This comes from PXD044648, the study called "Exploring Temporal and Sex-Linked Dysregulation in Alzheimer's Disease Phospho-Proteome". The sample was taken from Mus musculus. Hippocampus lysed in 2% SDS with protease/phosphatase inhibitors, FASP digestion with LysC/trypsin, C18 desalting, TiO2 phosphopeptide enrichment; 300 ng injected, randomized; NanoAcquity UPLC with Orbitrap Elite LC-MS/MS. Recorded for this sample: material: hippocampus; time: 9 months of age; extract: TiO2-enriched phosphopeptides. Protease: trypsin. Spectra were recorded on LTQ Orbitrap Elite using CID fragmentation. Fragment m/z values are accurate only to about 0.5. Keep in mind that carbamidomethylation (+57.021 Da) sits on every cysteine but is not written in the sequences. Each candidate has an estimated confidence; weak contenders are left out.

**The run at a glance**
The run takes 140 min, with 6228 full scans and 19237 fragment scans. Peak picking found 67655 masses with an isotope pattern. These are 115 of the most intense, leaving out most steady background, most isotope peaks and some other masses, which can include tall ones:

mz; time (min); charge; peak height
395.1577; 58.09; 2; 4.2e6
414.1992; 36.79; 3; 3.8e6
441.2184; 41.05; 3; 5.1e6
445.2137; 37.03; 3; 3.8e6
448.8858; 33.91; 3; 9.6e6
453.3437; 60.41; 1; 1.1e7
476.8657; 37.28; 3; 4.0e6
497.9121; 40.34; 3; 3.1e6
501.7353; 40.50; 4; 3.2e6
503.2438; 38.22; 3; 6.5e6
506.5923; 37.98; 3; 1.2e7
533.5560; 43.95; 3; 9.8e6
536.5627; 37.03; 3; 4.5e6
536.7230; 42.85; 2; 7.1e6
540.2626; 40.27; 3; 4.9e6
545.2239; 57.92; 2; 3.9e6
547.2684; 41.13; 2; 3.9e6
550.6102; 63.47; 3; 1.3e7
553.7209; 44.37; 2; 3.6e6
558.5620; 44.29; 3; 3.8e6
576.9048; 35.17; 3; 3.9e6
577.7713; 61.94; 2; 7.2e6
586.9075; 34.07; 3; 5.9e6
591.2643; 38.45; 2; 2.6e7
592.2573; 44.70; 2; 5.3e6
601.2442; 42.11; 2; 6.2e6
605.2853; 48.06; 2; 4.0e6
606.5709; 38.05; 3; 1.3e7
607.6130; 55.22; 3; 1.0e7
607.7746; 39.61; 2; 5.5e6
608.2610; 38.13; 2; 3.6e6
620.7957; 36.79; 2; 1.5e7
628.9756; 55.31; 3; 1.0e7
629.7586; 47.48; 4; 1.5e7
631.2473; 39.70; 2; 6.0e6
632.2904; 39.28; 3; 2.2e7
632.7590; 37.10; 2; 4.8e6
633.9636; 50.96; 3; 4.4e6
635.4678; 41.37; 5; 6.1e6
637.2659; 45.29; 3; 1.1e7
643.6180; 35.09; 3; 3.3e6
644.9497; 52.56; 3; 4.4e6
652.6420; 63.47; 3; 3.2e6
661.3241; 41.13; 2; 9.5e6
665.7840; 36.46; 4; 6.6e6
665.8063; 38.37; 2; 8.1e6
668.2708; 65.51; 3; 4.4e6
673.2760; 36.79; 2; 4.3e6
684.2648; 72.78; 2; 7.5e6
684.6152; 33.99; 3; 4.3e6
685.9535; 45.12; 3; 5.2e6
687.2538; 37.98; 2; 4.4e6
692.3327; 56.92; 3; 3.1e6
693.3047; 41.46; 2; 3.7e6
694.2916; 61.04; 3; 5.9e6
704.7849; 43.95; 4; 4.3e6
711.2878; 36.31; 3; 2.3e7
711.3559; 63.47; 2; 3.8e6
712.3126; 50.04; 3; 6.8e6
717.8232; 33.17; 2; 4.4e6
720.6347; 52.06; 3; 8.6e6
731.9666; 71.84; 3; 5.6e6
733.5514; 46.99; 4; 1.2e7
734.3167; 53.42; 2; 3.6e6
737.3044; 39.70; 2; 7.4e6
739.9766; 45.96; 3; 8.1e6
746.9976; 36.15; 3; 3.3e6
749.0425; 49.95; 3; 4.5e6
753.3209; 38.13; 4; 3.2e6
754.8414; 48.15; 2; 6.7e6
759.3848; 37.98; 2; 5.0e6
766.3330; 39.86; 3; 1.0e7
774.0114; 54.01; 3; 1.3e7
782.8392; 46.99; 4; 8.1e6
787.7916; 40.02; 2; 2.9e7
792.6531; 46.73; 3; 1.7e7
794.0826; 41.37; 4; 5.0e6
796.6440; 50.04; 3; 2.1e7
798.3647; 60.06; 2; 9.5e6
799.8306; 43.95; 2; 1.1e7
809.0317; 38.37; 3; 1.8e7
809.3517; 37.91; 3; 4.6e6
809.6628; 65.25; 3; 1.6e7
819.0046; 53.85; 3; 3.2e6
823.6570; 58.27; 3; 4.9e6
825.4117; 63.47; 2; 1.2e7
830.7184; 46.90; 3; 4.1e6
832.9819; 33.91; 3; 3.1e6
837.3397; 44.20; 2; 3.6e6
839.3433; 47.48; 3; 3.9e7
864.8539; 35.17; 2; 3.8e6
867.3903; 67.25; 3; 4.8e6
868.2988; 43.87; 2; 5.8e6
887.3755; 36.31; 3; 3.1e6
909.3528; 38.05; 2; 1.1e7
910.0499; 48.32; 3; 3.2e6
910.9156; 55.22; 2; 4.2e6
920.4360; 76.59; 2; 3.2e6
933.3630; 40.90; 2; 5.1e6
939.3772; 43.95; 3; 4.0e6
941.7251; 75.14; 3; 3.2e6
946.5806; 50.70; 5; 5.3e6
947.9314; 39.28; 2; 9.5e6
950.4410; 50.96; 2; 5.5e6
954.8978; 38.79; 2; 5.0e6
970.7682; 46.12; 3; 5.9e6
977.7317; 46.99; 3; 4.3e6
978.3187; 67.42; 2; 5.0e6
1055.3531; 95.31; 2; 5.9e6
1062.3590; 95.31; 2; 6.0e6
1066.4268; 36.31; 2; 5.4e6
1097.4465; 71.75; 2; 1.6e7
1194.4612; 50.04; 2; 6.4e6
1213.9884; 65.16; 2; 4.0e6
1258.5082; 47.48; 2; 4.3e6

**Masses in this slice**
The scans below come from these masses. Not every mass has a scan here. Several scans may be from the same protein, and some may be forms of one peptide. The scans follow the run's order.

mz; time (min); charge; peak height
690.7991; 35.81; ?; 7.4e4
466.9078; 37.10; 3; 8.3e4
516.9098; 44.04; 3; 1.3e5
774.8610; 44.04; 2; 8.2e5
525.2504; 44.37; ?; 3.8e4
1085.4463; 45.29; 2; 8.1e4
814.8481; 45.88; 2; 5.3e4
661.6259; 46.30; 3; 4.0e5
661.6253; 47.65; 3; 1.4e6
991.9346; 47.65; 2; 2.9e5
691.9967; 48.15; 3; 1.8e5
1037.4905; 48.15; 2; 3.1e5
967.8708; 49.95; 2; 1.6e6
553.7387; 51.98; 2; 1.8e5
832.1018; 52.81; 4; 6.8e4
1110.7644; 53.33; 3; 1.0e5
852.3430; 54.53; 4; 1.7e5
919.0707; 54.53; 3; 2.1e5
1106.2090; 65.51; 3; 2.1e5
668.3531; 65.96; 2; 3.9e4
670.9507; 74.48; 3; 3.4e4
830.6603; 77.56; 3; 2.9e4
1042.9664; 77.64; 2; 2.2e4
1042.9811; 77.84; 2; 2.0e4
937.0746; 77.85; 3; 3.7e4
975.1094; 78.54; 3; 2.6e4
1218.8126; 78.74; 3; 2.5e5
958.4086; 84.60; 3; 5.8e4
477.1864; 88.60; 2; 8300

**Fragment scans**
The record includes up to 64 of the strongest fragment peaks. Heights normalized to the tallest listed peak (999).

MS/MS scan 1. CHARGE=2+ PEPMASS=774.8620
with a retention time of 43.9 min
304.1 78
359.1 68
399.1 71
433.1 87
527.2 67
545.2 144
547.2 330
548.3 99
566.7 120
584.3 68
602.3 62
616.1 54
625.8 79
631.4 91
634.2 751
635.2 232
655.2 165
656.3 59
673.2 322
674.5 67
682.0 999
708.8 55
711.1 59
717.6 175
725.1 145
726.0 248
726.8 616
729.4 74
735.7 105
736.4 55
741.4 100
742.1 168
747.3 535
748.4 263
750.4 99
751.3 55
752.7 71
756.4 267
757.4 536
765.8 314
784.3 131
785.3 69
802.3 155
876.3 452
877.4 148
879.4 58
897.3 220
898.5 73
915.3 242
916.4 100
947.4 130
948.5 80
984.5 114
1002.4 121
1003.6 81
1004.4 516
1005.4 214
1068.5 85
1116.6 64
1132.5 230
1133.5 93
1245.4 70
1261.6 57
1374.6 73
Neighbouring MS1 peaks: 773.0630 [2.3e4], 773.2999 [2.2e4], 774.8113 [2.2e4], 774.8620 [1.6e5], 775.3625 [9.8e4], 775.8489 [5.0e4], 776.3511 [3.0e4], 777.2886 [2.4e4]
Sequence: SVTEQGAELSNEER
Confidence in the match: 0.99
Close rivals: none found
Ions assigned: y12++ 682.0, y5 634.2, y6 747.3, y9 1004.4, y7 876.3, y4 547.2, b7 673.2, prec-H2O++ 765.8, y6 isotope 748.4, b9 915.3, y5 isotope 635.2, y10 1132.5, b9-H2O 897.3, y9 isotope 1005.4, b7-H2O 655.2, b8 802.3, y7 isotope 877.4, b5 545.2, b8-H2O 784.3, y8 947.4, b10 1002.4, y10++ 566.7, b10-H2O 984.5, b9 isotope 916.4, y4 isotope 548.3, y10 isotope 1133.5, y11++ 631.4, y3 433.1, y8 isotope 948.5, y2 304.1, b13 1374.6, b4-H2O 399.1, b12 1245.4, b6-H2O 584.3, b5-H2O 527.2, b11 1116.6, b6 602.3, y11 1261.6, y5-H2O 616.1

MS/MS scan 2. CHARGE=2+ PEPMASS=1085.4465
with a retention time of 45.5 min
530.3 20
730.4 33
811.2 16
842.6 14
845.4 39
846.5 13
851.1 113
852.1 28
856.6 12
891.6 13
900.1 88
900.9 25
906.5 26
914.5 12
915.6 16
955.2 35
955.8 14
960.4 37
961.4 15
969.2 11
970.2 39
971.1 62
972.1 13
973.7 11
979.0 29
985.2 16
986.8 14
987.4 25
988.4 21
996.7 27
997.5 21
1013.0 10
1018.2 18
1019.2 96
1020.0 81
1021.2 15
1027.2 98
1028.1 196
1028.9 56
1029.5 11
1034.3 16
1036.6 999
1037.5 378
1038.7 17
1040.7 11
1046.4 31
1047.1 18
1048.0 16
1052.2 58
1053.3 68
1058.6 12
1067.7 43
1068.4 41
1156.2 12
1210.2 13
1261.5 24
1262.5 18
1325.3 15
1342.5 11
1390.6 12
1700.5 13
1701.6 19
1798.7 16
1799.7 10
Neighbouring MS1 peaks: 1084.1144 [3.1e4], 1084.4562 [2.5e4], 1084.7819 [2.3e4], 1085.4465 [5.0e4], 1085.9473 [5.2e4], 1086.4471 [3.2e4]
Sequence: DQQPS(ph)GSEGEDDDAEAALKK
Confidence in the match: 0.55
Close rivals: DQQPSGS(ph)EGEDDDAEAALKK 0.45
Ions assigned, assuming the first: prec-H3PO4++ 1036.6, y19++ 1028.1, y17-H3PO4++ or y16++ 851.1, y19-H2O++ 1019.2, y17++ 900.1, y8 845.4, y9 960.4, y7 730.4, y19-H3PO4++ 979.0, y12 1261.5, y12 isotope 1262.5, b8-H3PO4 811.2, y9 isotope 961.4, y8 isotope 846.5

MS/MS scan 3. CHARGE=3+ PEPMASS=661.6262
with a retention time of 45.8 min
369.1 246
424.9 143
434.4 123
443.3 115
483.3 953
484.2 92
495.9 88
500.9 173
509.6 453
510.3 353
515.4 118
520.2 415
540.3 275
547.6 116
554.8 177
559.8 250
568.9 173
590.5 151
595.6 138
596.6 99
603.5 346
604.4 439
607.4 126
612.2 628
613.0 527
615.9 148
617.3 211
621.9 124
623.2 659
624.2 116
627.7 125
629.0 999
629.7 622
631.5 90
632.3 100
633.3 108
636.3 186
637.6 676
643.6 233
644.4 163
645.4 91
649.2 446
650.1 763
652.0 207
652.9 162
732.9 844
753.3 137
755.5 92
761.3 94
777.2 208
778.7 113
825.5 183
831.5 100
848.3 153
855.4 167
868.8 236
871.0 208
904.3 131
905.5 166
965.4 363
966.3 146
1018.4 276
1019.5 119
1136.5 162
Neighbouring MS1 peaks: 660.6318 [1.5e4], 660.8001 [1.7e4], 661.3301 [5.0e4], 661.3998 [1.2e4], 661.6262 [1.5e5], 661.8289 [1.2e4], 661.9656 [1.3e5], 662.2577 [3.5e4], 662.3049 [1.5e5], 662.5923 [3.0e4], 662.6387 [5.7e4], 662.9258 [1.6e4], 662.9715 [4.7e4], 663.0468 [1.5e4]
Sequence: KSHSS(ph)PSLNPDAS(ph)PVTAK
Confidence in the match: 0.40
Close rivals: KS(ph)HSSPSLNPDAS(ph)PVTAK 0.15; KSHSSPS(ph)LNPDAS(ph)PVTAK 0.15; KSHS(ph)SPSLNPDAS(ph)PVTAK 0.15; something else 0.15
Ions assigned, assuming the first: prec-H3PO4+++ 629.0, y9++ 483.3, b9++ or b10-H3PO4++ 509.6, y9 965.4, b9 1018.4, y10++ 540.3, b11++ 615.9, y9 isotope 966.3, y7 753.3, b8 904.3, b9 isotope 1019.5, y5 515.4

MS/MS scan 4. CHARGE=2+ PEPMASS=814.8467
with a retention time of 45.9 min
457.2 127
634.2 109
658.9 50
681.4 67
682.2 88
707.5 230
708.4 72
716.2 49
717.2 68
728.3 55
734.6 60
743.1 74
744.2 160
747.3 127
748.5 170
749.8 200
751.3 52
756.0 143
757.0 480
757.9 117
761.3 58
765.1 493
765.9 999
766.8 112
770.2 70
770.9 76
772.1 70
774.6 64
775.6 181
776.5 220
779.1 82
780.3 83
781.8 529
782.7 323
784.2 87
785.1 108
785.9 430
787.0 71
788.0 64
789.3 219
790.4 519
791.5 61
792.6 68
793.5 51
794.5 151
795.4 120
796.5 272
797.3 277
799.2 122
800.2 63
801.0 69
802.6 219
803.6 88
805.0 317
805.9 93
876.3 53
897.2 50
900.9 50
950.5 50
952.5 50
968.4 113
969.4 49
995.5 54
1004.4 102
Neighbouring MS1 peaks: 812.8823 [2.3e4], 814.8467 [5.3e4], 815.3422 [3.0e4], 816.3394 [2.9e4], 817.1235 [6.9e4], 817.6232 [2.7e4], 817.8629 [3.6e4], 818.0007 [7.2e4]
Compared with scan 1, this peptide measures about 79.97 Da heavier. Recurring here: scan 1's y5, y6, y7 and y9. Shifted by that mass: scan 1's b6 to 682.2, b9 to 995.5.
Sequence: S(ph)VTEQGAELSNEER
Confidence in the match: 0.75
Close rivals: SVT(ph)EQGAELSNEER 0.15
Ions assigned, assuming the first: prec-H3PO4++ 765.9, y6 747.3, y5 634.2, y9 1004.4, b6 682.2, b9 995.5, y7 876.3

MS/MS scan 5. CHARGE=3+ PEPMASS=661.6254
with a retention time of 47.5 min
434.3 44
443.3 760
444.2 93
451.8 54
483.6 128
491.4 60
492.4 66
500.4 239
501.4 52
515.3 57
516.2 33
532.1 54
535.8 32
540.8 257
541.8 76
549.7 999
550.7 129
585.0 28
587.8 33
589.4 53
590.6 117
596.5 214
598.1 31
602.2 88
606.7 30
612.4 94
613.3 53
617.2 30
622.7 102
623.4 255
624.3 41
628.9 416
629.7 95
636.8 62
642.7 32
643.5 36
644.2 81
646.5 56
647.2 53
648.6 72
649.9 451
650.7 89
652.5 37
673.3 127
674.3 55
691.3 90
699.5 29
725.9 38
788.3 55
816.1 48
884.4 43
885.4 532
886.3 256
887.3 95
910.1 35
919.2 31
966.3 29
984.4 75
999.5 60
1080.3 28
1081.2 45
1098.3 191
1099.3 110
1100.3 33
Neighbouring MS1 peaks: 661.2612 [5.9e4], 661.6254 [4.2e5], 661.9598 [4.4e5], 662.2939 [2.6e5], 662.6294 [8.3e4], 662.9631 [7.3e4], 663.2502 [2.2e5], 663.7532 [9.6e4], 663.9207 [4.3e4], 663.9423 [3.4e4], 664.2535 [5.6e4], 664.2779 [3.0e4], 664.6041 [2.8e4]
Sequence: KSHS(ph)S(ph)PSLNPDASPVTAK
Confidence in the match: 0.60
Close rivals: KS(ph)HSS(ph)PSLNPDASPVTAK 0.25; KS(ph)HS(ph)SPSLNPDASPVTAK 0.05
Ions assigned, assuming the first: b9++ 549.7, y9++ 443.3, y9 885.4, prec-H3PO4+++ 628.9, b9-H2O++ 540.8, y10++ 500.4, b9 1098.3, y7 673.3, b9 isotope 1099.3, b12++ 691.3, y6 602.2, b8 984.4, y10 999.5, y5 515.3, y7 isotope 674.3, y8 788.3, y16++ 884.4, b11-H3PO4++ 606.7, b8-H2O 966.3

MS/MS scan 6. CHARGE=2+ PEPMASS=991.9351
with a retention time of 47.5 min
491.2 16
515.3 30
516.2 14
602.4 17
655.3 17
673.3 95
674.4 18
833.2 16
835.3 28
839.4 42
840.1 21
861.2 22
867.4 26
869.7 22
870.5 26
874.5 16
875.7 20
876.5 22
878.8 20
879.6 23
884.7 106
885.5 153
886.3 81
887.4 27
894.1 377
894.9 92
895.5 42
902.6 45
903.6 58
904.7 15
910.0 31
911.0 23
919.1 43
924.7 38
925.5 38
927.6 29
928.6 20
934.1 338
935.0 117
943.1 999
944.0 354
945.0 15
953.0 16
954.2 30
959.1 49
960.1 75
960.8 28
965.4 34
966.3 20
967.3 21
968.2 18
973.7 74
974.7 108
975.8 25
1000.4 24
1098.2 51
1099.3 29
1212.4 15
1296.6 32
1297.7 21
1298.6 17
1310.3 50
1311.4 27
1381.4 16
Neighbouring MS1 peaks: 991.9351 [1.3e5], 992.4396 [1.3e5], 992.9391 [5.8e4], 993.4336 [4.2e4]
Sequence: KSHS(ph)S(ph)PSLNPDASPVTAK
Confidence in the match: 0.50
Close rivals: KSHSS(ph)PS(ph)LNPDASPVTAK 0.25; KSHS(ph)SPS(ph)LNPDASPVTAK 0.10; KS(ph)HSS(ph)PSLNPDASPVTAK 0.05
Ions assigned, assuming the first: prec-H3PO4++ 943.1, y9 885.5, y16++ 884.7, y7 673.3, b9 1098.2, b11 1310.3, y13 1296.6, y5 515.3, b9 isotope 1099.3, b11 isotope 1311.4, y9-H2O 867.4, b9-H3PO4 1000.4, b8-NH3 967.3, y13 isotope 1297.7, y7 isotope 674.4, y6 602.4, b11-H3PO4 1212.4

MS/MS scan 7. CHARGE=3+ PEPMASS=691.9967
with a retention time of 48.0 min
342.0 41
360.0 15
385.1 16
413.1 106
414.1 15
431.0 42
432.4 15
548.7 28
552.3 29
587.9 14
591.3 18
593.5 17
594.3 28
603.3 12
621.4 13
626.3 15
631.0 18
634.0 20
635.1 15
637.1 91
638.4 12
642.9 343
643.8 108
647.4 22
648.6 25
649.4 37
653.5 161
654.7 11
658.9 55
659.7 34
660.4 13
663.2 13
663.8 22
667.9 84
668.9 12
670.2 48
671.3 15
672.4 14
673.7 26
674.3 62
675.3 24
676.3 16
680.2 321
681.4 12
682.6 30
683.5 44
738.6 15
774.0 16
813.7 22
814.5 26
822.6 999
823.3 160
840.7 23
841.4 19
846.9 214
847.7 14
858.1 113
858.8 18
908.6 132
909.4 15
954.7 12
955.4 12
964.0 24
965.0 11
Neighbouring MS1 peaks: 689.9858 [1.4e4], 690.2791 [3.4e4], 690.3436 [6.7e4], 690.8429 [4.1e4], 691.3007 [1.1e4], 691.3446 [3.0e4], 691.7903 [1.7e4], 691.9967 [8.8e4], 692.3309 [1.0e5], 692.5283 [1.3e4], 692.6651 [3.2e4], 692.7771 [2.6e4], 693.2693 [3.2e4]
Sequence: (ac)-SETAPAETAAPAPVEKS(ph)PAK
Confidence in the match: 0.90
Close rivals: none found
Ions assigned: y16++ 822.6, y18++ or y9-H3PO4 908.6, y17++ 858.1, b4-H2O 413.1, b4 431.0, y10++ 552.3, b4-H2O isotope 414.1

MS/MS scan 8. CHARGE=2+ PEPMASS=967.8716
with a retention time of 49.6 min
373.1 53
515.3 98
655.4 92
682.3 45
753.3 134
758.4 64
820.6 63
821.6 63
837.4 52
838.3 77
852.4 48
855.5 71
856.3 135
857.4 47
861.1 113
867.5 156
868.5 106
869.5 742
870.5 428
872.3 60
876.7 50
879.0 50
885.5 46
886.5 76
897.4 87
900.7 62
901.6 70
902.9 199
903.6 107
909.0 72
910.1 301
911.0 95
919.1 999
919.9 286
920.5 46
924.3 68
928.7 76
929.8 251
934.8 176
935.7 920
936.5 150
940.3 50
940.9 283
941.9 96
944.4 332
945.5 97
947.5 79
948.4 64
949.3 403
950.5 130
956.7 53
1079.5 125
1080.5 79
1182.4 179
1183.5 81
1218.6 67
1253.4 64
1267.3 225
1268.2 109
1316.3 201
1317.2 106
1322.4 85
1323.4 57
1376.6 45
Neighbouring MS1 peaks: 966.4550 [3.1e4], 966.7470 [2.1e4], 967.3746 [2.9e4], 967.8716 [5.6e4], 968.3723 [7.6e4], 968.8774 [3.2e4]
Sequence: SHS(ph)S(ph)PSLNPDAS(ph)PVTAK
Confidence in the match: 0.45
Close rivals: S(ph)HSS(ph)PSLNPDAS(ph)PVTAK 0.25; SHSS(ph)PS(ph)LNPDAS(ph)PVTAK 0.15; S(ph)HS(ph)SPSLNPDAS(ph)PVTAK 0.05
Ions assigned, assuming the first: prec-H3PO4++ 919.1, b10 1182.4, y9-H3PO4 867.5, b7 856.3, y7 753.3, y10 1079.5, y5 515.3, y7-H3PO4 655.4, b12-H3PO4 1322.4, b10 isotope 1183.5, y9-H2O 947.5, y10 isotope 1080.5, b7-H2O 838.3, y16++ 924.3, b7-H3PO4 758.4, b11 1253.4, b8-H3PO4 872.3, b12-H3PO4 isotope 1323.4, b7 isotope 857.4, y6 682.3, y13 1376.6

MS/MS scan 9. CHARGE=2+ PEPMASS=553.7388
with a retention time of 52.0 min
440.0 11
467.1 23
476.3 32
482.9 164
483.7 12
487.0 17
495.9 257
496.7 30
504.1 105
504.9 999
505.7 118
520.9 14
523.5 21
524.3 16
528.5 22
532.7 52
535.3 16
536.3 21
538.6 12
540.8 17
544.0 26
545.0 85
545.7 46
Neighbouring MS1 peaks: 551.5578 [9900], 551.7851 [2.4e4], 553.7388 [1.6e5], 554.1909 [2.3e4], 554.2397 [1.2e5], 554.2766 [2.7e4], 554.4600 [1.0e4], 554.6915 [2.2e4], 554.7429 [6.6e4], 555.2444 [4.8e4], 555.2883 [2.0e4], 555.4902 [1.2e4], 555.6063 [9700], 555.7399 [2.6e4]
Sequence: (ac)-MNTSFT(ph)RK
Confidence in the match: 0.55
Close rivals: (ac)-MNTS(ph)FTRK 0.25; (ac)-MNT(ph)SFTRK 0.10
Ions assigned, assuming the first: prec-H3PO4++ 504.9, prec-H2O++ 545.0, b4 476.3

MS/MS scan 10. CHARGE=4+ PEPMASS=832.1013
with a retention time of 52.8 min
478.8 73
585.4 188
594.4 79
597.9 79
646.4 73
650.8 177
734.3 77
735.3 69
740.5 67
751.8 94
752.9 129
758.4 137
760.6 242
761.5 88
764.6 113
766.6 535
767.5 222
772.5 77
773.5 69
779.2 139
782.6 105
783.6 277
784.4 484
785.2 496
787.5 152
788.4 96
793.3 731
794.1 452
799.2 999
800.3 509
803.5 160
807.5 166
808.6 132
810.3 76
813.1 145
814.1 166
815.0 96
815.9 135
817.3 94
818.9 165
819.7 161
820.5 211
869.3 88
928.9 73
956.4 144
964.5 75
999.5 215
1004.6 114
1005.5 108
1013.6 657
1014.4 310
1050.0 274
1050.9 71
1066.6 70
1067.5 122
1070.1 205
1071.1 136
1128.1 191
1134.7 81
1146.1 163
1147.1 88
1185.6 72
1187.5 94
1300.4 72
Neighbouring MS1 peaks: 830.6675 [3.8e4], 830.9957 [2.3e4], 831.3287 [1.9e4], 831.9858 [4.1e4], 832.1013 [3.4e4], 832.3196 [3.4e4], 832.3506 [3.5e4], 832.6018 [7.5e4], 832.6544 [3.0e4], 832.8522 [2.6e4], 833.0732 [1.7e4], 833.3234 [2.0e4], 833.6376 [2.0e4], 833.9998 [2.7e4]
Sequence: QADVADQQTTELPAENGETENQSPAS(ph)EEEK
Confidence in the match: 0.55
Close rivals: QADVADQQTTELPAENGETENQS(ph)PASEEEK 0.35
Ions assigned, assuming the first: b15++ 799.2, y18++ 1013.6, y19++ 1070.1, y8 956.4, y15-H3PO4++ 815.9, b11 1187.5, y7 869.3, y20++ 1134.7, y6 772.5, y18-H3PO4++ 964.5, y8++ 478.8, b12 1300.4

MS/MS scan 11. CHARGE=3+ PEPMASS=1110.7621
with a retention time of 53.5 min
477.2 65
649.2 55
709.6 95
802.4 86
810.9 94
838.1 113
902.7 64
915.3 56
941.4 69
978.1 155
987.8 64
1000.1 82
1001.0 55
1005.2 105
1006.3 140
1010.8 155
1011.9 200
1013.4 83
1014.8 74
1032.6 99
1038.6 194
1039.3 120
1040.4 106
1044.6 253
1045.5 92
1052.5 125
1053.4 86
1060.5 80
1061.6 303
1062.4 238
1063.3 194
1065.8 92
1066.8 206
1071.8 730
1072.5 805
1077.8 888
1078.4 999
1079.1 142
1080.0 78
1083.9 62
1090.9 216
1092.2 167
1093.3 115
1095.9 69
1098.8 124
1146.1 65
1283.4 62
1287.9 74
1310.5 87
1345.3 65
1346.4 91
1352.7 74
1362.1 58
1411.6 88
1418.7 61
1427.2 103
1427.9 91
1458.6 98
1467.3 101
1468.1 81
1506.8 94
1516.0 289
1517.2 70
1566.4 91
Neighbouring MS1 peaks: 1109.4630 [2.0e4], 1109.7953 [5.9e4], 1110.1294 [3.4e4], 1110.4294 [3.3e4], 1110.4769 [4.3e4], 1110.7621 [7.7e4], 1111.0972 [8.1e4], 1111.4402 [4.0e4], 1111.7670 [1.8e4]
Sequence: TPTPLMANDSTET(ph)SEAGEEEEDHEGDSEN(deam)K
Confidence in the match: 0.20
Close rivals: TPTPLMANDS(ph)TETSEAGEEEEDHEGDSENK isolated at M+1 0.20; TPTPLMANDSTETS(ph)EAGEEEEDHEGDSENK isolated at M+1 0.15; TPTPLMANDST(ph)ETSEAGEEEEDHEGDSENK isolated at M+1 0.10; something else 0.35
Ions assigned, assuming the first: prec-H3PO4+++ 1078.4, y27++ 1516.0, y19-H3PO4++ 1052.5, b26++ 1427.2, y27-H3PO4++ or y26++ 1467.3, y26-H2O++ 1458.6, y29-H3PO4++ or y28++ 1566.4, y9-H2O 1013.4, b9 941.4, y24++ 1345.3, y18-H3PO4++ 987.8, y16++ 902.7, y25-H3PO4++ 1362.1

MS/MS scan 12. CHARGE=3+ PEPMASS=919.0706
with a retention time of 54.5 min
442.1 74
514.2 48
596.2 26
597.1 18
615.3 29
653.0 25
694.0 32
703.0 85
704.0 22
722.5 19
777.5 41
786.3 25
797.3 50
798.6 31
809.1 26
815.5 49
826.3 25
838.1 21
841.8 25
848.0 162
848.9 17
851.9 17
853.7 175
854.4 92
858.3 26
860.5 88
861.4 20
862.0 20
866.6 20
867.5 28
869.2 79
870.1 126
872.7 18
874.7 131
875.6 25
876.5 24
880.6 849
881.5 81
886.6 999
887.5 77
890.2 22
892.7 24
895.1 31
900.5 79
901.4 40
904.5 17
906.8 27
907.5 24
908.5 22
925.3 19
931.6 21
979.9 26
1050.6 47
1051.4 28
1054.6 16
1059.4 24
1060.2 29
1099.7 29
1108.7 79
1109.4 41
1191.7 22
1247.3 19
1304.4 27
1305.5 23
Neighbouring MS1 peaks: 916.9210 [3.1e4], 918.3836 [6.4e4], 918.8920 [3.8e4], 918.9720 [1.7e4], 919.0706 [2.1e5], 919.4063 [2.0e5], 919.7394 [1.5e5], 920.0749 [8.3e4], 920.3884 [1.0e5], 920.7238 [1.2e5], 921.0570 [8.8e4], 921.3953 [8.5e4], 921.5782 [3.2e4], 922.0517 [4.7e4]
Sequence: RSES(ph)PTADSDASS(ph)LHEQPQQIAIK
Confidence in the match: 0.35
Close rivals: RSES(ph)PTADSDAS(ph)SLHEQPQQIAIK 0.35; RS(ph)ESPTADSDASS(ph)LHEQPQQIAIK 0.10; RS(ph)ESPTADSDAS(ph)SLHEQPQQIAIK 0.10
Ions assigned, assuming the first: prec-H3PO4+++ 886.6, y20++ 1108.7, b4-H3PO4 442.1, y14++ 815.5, b8-H3PO4 826.3, y10 1191.7

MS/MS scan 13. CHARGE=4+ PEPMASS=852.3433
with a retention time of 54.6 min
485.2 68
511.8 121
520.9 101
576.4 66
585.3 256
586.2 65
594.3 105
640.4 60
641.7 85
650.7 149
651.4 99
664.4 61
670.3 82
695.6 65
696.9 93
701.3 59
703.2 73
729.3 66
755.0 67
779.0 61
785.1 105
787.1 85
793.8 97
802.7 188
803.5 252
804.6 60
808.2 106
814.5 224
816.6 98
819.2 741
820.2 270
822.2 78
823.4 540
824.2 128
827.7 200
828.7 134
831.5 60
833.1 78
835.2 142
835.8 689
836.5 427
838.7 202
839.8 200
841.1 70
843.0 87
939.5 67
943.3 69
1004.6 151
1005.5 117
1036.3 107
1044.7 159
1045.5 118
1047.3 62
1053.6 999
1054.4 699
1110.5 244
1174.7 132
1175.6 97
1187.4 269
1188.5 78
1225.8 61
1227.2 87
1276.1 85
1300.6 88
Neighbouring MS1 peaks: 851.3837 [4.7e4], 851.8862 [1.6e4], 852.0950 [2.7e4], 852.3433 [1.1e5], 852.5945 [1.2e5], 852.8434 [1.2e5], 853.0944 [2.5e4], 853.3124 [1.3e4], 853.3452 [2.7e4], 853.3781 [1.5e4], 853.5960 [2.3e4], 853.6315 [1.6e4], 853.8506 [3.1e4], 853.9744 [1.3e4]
Sequence: QADVADQQTTELPAENGETENQS(ph)PAS(ph)EEEK isolated at M+1
Confidence in the match: 0.60
Close rivals: QADVADQQTTELPAEN(deam)GET(ph)ENQSPAS(ph)EEEK 0.05; something else 0.35
Ions assigned, assuming the first: y18++ 1053.6, y13++ 819.2, b11 1187.4, prec-H3PO4++++ 827.7, y18-H3PO4++ or y17++ 1004.6, y20++ 1174.7, y8 1036.3, b12 1300.6, b11 isotope 1188.5, b5 485.2, b9-H2O 939.5, y5 701.3

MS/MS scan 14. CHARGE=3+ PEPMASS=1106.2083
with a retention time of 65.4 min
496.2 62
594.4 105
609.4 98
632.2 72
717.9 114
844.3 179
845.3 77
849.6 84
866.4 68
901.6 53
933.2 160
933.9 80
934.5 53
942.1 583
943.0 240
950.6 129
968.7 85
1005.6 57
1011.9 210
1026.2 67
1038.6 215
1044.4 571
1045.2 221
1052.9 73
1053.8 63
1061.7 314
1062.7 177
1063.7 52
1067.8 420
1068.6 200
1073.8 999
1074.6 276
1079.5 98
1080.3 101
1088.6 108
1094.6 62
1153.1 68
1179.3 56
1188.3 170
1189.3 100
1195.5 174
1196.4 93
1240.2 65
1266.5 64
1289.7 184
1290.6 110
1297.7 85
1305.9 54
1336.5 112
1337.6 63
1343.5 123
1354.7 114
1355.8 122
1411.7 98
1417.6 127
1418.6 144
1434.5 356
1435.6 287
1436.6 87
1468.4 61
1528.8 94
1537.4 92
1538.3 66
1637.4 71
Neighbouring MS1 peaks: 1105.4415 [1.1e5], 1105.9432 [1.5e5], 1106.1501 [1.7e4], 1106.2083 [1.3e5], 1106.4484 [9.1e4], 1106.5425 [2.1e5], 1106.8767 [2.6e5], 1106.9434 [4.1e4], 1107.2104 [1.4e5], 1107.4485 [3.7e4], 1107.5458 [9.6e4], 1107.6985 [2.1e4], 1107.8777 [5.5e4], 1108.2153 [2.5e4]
Sequence: ADPVLLNN(deam)HSNLKPAPTVPAAPSSPDAT(ph)SEPK
Confidence in the match: 0.60
Close rivals: ADPVLLN(deam)NHSNLKPAPTVPAAPSSPDAT(ph)SEPK 0.25; something else 0.15
Ions assigned, assuming the first: prec-H3PO4+++ 1073.8, b18++ 942.1, y30+++ or b10-H2O 1044.4, y14 1434.5, b21++ 1061.7, b12 1289.7, y11 1195.5, b24-H2O++ 1188.3, b18-H2O++ 933.2, y28-H3PO4++ 1418.6, y19++ 950.6, b13 or y14-NH3 1417.6, y14++ 717.9, y26++ 1354.7, y14-H3PO4 1336.5, b12 isotope 1290.6, y10-H2O 1080.3, b6 609.4, y11 isotope 1196.4, b30++ 1537.4, y25++ 1297.7, y17++ 866.4, b20++ 1026.2, y24++ 1240.2, y12 1266.5, b5 496.2, y20-H2O++ 1005.6, y26-H3PO4++ 1305.9, y19-H3PO4++ 901.6

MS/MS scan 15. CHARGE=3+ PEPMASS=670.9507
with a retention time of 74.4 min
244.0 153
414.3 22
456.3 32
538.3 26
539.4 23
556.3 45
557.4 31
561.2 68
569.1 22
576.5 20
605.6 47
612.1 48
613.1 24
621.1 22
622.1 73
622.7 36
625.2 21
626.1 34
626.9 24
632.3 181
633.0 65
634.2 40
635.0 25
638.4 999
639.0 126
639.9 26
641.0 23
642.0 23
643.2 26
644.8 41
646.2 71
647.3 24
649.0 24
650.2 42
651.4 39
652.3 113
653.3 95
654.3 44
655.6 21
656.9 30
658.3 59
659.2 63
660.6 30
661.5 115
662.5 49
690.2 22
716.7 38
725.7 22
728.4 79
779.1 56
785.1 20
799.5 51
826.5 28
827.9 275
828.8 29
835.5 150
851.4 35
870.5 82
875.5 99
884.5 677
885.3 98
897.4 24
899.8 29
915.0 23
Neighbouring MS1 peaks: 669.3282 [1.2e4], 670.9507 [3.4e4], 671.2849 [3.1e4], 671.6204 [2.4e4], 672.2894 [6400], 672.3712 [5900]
Sequence: IVETINS(ph)DS(ph)DSEFGIPK
Confidence in the match: 0.40
Close rivals: IVETINSDS(ph)DS(ph)EFGIPK 0.35; IVETINS(ph)DSDS(ph)EFGIPK 0.20
Ions assigned, assuming the first: prec-H3PO4+++ 638.4, b15++ 884.5, b14++ 827.9, y2 244.0, y14++ or b15-H3PO4++ 835.5, b11++ 661.5, b6-H2O or b11-H2O++ 652.3, b15-H2O++ or y8-NH3 875.5, y5 561.2, b5 556.3, y4 414.3

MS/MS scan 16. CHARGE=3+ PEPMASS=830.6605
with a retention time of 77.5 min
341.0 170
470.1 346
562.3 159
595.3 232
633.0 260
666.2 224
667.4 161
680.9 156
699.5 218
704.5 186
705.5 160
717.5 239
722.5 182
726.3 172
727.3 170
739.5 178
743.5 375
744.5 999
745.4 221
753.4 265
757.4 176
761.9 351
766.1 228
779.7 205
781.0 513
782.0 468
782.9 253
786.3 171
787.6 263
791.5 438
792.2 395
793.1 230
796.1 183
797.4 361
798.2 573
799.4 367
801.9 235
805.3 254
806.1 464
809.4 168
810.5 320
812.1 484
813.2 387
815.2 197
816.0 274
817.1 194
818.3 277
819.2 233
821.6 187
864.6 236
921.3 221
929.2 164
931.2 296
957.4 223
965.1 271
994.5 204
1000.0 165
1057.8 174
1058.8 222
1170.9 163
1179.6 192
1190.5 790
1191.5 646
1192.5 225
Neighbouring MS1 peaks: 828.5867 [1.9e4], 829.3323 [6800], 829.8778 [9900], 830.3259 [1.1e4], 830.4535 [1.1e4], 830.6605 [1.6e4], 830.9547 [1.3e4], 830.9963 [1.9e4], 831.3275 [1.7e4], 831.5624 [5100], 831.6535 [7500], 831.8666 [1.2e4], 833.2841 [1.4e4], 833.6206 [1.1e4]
Sequence: DNLTLWTS(ph)DTQGDEAEAGEGGEN isolated at M+1
Confidence in the match: 0.20
Close rivals: DNLTLWT(ph)SDTQGDEAEAGEGGEN isolated at M+1 0.20; DNLTLWTSDT(ph)QGDEAEAGEGGEN isolated at M+1 0.10; DN(deam)LTLWTSDT(ph)QGDEAEAGEGGEN 0.05; something else 0.45
Ions assigned, assuming the first: prec-H3PO4+++ 797.4, y8 761.9, y7 633.0, b14-H3PO4++ 779.7, b15-H3PO4++ or y9-H2O 815.2

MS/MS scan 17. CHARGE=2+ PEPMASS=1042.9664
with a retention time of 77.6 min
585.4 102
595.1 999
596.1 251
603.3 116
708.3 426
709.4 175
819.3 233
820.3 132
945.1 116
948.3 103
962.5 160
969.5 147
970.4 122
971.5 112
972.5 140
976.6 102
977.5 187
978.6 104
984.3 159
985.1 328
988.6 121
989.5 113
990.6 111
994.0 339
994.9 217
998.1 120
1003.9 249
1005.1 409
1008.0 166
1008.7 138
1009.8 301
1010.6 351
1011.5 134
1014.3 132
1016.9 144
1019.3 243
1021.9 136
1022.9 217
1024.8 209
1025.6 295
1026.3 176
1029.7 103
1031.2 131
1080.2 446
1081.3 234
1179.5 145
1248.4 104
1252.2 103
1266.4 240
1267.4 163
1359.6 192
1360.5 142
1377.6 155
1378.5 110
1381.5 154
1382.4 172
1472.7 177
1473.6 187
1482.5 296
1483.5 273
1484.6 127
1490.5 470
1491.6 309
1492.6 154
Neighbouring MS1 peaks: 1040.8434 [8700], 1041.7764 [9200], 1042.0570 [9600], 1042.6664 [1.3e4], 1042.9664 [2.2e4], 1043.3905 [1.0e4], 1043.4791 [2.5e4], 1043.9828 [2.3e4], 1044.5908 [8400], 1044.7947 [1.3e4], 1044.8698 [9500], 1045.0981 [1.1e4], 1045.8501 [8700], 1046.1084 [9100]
Sequence: ELNFVTDSVDQELPSS(ph)PK
Confidence in the match: 0.75
Close rivals: ELNFVTDSVDQELPS(ph)SPK 0.15
Ions assigned, assuming the first: y5 595.1, b13 1490.5, y9 1080.2, y6 708.3, prec-H3PO4++ 994.0, b13 isotope 1491.6, y13 1482.5, y5 isotope 596.1, y11 1266.4, y9 isotope 1081.3, b7 819.3, b13-NH3 1473.6, y6 isotope 709.4, y11 isotope 1267.4, b12 1377.6, y12 1381.5, y10 1179.5, b5 603.3, b12 isotope 1378.5, b11 or y11-H2O 1248.4, y8-NH3 948.3

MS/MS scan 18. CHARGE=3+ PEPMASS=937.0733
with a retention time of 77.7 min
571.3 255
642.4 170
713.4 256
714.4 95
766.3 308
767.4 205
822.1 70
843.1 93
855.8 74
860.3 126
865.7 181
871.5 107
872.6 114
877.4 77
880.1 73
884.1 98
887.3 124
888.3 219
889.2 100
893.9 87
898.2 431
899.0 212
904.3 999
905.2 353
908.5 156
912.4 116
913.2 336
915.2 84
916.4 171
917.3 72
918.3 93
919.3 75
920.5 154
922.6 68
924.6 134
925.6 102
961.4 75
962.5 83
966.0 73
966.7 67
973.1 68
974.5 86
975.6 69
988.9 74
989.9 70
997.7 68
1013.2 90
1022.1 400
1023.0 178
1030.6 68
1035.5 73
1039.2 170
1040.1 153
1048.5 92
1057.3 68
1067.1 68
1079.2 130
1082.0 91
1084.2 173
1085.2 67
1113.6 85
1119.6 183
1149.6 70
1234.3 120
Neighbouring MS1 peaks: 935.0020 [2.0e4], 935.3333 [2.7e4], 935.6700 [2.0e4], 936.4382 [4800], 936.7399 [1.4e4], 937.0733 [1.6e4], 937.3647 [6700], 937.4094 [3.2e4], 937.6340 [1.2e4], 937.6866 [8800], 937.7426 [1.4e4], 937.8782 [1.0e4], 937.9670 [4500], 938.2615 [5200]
Sequence: ILDPDPDPPS(ph)PES(ph)PTETFAAPAEVR isolated at M+1
Confidence in the match: 0.70
Close rivals: ILDPDPDPPS(ph)PESPT(ph)ETFAAPAEVR isolated at M+1 0.10; ILDPDPDPPSPES(ph)PT(ph)ETFAAPAEVR isolated at M+1 0.05; something else 0.15
Ions assigned, assuming the first: prec-H3PO4+++ 904.3, y18++ 1022.1, b7 766.3, y7 713.4, y5 571.3, b19++ 1084.2, y6 642.4, y20-H3PO4++ or y19++ 1079.2, y8 or b15++ 860.3, y22++ 1234.3, y7 isotope 714.4, b18++ 1048.5, y9 961.4, b17-H2O++ 966.0, y19-H3PO4++ 1030.6

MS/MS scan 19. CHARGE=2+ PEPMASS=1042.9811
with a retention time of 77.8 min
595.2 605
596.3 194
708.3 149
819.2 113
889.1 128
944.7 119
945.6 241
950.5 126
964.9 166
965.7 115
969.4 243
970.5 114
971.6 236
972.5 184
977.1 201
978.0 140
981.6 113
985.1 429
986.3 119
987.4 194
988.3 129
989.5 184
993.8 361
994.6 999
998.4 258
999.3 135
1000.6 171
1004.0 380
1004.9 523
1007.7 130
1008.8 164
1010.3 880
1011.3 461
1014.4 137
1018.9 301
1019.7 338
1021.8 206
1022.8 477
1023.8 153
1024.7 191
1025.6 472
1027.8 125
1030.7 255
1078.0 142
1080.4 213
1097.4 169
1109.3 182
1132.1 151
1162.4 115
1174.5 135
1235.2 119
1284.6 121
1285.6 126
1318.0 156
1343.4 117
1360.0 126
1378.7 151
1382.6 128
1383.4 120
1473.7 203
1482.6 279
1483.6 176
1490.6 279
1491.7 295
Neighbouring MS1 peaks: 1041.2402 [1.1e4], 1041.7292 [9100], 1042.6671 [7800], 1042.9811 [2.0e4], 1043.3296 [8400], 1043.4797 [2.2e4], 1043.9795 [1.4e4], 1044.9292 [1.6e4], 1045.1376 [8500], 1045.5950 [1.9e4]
Sequence: ELNFVTDSVDQELPSS(ph)PK
Confidence in the match: 0.75
Close rivals: ELNFVTDSVDQELPS(ph)SPK 0.15
Ions assigned, assuming the first: y5 595.2, prec-H3PO4++ 993.8, b13 isotope 1491.7, y13 1482.6, b13 1490.6, y9 1080.4, b13-NH3 1473.7, y5 isotope 596.3, b9-H2O 987.4, y6 708.3, b9-H2O isotope 988.3, b7 or y7-H2O 819.2

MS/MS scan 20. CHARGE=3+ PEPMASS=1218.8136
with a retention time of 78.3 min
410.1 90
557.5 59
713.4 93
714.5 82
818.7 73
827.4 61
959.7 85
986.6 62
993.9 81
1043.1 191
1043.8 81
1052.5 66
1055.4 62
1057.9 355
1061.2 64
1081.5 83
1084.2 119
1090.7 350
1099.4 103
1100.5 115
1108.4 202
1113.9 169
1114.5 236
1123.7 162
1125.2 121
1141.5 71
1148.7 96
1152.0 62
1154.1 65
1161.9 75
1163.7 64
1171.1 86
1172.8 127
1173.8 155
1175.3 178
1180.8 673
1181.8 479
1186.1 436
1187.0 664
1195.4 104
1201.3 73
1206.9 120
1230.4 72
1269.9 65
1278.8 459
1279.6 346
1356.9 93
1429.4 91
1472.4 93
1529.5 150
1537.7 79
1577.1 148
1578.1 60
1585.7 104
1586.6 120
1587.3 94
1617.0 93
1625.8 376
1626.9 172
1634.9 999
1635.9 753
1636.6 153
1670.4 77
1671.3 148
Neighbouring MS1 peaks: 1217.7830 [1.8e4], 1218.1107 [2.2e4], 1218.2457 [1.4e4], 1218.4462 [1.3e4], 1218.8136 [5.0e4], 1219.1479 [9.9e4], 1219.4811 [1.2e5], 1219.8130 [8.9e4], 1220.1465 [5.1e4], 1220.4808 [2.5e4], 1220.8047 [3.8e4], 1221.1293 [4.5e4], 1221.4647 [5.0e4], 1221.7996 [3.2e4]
Sequence: (ac)-AAMAPGGGGSGSGVNPFLS(ph)DS(ph)DEDDDEVAATEDRR
Confidence in the match: 0.70
Close rivals: (ac)-AAMAPGGGGSGSGVNPFLS(ph)DSDEDDDEVAAT(ph)EDRR 0.15; something else 0.15
Ions assigned, assuming the first: y31++ 1634.9, y21++ 1278.8, prec-H3PO4+++ 1186.1, y31-H2O++ 1625.8, y30+++ 1057.9, y17++ 1043.1, y32+++ 1113.9, y28++ 1529.5, y30-H2O++ 1577.1, y19++ or y20-H3PO4++ 1172.8, b15-H2O 1195.4, y31-H3PO4++ 1585.7, b14 or y18++ 1099.4, y26++ 1472.4, y23++ 1356.9, y7++ 410.1, b14-H2O 1081.5, y17-H3PO4++ 993.9, y32++ 1670.4, y4-H2O 557.5

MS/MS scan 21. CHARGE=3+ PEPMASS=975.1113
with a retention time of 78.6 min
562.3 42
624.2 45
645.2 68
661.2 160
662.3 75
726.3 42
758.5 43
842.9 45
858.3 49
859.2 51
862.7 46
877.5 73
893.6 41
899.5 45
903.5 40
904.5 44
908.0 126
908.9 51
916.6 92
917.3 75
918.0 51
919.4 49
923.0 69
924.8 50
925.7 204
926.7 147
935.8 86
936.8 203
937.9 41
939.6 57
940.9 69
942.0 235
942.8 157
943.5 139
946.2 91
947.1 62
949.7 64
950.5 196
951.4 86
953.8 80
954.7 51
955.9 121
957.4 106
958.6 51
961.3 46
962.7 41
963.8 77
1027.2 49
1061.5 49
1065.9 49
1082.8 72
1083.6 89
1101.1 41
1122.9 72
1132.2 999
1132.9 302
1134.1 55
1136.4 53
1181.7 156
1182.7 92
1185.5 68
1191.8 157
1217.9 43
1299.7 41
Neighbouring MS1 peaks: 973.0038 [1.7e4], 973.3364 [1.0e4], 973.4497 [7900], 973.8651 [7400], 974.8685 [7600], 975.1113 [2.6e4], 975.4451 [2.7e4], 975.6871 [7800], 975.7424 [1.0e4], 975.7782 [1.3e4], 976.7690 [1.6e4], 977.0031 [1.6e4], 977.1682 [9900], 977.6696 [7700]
Sequence: LADYVVPGCQTVLS(ph)PTAS(ph)EPDTTLTK
Confidence in the match: 0.25
Close rivals: LADYVVPGCQT(ph)VLS(ph)PTASEPDTTLTK 0.15; LADYVVPGCQTVLS(ph)PT(ph)ASEPDTTLTK 0.05; LADYVVPGCQT(ph)VLSPTAS(ph)EPDTTLTK 0.05; something else 0.50
Ions assigned, assuming the first: y20++ or b21-H3PO4++ 1132.2, b6 or y6-NH3 661.2, y21++ 1181.7, b9-H2O 957.4, y19++ 1083.6, y8 904.5, b5 562.3

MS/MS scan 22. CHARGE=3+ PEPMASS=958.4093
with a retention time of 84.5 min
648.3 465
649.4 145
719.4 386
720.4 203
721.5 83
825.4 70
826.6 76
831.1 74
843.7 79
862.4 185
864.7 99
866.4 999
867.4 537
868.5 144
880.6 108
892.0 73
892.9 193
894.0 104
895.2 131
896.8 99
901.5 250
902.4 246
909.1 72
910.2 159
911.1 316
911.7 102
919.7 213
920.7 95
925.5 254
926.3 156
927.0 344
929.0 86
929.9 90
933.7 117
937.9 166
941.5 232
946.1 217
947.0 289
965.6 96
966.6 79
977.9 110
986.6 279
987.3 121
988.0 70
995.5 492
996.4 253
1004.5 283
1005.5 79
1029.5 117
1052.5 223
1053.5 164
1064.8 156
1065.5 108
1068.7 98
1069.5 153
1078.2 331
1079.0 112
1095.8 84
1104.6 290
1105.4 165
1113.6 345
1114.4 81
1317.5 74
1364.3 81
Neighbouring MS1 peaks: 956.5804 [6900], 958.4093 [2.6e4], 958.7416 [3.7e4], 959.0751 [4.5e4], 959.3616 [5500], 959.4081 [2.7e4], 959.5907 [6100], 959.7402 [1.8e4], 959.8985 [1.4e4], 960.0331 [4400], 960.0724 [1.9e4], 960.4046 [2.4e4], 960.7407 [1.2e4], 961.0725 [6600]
Sequence: SEDDSAKFDS(ph)NEEDTASVFAPSFGLK
Confidence in the match: 0.45
Close rivals: S(ph)EDDSAKFDSNEEDTASVFAPSFGLK 0.15; SEDDSAKFDSNEEDT(ph)ASVFAPSFGLK 0.15; SEDDS(ph)AKFDSNEEDTASVFAPSFGLK 0.10
Ions assigned, assuming the first: y8 866.4, y8 isotope 867.4, b18-H2O++ or b9 995.5, y6 648.3, y7 719.4, b20++ 1113.6, b19++ 1078.2, b16++ 911.1, b18++ 1004.5, y10 1052.5, y7 isotope 720.4, b16-H3PO4++ 862.4, y10 isotope 1053.5, y6 isotope 649.4, y9 965.6, b25++ 1364.3, b15-H3PO4++ 826.6, b14++ 825.4

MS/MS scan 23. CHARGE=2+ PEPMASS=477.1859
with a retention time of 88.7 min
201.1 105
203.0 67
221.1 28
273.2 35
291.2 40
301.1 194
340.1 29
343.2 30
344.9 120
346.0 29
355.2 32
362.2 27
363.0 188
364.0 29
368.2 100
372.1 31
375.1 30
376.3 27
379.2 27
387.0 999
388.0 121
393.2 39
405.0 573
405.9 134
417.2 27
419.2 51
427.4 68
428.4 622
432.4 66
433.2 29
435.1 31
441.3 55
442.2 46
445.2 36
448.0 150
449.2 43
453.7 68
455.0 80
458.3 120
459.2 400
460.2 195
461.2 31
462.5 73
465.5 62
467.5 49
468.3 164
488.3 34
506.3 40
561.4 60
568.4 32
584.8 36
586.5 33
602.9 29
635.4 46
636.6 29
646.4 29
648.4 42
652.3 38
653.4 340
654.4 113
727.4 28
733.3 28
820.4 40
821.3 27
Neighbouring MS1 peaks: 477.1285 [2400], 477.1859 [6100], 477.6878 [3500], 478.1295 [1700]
Sequence: SFASLFS(ph)D
Confidence in the match: 0.99
Close rivals: none found
Ions assigned: prec-H3PO4++ 428.4, b6 653.4, y2 301.1, prec-H2O++ 468.3, y3 448.0, b6 isotope 654.4, y2-H3PO4 203.0, y4 561.4, b6-H2O 635.4, y5 648.4, b7 820.4, b5 506.3, b4 393.2, b5-H2O 488.3, b4-H2O 375.1, b7 isotope 821.3

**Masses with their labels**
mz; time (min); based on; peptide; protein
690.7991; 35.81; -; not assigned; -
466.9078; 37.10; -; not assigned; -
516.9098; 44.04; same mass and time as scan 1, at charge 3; SVTEQGAELSNEER; Ywhaz
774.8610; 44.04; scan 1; SVTEQGAELSNEER; Ywhaz
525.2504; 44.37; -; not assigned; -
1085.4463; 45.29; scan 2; DQQPS(ph)GSEGEDDDAEAALKK (site uncertain); Thumpd1
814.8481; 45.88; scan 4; S(ph)VTEQGAELSNEER (site uncertain); Ywhaz
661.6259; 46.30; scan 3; KSHSS(ph)PSLNPDAS(ph)PVTAK (site uncertain); Psd3
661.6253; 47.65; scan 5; KSHS(ph)S(ph)PSLNPDASPVTAK (site uncertain); Psd3
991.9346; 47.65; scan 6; KSHS(ph)S(ph)PSLNPDASPVTAK (site uncertain); Psd3
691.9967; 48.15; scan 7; (ac)-SETAPAETAAPAPVEKS(ph)PAK; H1-5
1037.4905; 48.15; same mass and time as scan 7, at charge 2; (ac)-SETAPAETAAPAPVEKS(ph)PAK; H1-5
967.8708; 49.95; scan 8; SHS(ph)S(ph)PSLNPDAS(ph)PVTAK (site uncertain); Psd3
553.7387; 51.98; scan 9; (ac)-MNTSFT(ph)RK (site uncertain); Cnp
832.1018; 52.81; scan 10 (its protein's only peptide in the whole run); QADVADQQTTELPAENGETENQSPAS(ph)EEEK (site uncertain); Hmgn1 (rests on one peptide)
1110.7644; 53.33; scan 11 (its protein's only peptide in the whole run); TPTPLMANDSTET(ph)SEAGEEEEDHEGDSEN(deam)K (only a guess); Vat1l, if the peptide is right (rests on one peptide)
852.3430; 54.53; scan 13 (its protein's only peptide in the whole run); QADVADQQTTELPAENGETENQS(ph)PAS(ph)EEEK isolated at M+1 (uncertain); Hmgn1, if the peptide is right (rests on one peptide)
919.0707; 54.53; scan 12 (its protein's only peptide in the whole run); RSES(ph)PTADSDASS(ph)LHEQPQQIAIK (site uncertain); Mfap3l (rests on one peptide)
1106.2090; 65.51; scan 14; ADPVLLNN(deam)HSNLKPAPTVPAAPSSPDAT(ph)SEPK (uncertain); Cend1
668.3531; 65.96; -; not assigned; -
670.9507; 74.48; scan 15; IVETINS(ph)DS(ph)DSEFGIPK (site uncertain); Top2b
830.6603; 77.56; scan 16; DNLTLWTS(ph)DTQGDEAEAGEGGEN isolated at M+1 (only a guess); Ywhaz, if the peptide is right
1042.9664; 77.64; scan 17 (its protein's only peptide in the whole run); ELNFVTDSVDQELPSS(ph)PK (site uncertain); Cep76 (rests on one peptide)
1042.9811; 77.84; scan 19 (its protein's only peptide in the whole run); ELNFVTDSVDQELPSS(ph)PK (site uncertain); Cep76 (rests on one peptide)
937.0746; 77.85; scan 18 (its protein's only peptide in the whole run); ILDPDPDPPS(ph)PES(ph)PTETFAAPAEVR isolated at M+1 (site uncertain); Spindoc (rests on one peptide)
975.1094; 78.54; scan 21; LADYVVPGCQTVLS(ph)PTAS(ph)EPDTTLTK (only a guess); Hectd4, if the peptide is right
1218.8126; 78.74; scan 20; (ac)-AAMAPGGGGSGSGVNPFLS(ph)DS(ph)DEDDDEVAATEDRR (site uncertain); Relch
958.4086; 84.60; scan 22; SEDDSAKFDS(ph)NEEDTASVFAPSFGLK (site uncertain); Top2b
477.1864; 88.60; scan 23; SFASLFS(ph)D; Syn1 (or a close relative)

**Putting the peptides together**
- Scans 3, 5, 6 and 8: 2 peptides of PH and SEC7 domain-containing protein 3 (Psd3, Q2PFD7). These scans cover residues 997-1014 of its 1037 residues.
- Scans 15 and 22: 2 peptides of DNA topoisomerase 2-beta (Top2b, Q64511). These scans cover residues 1444-1469 and 1503-1519 of its 1612 residues.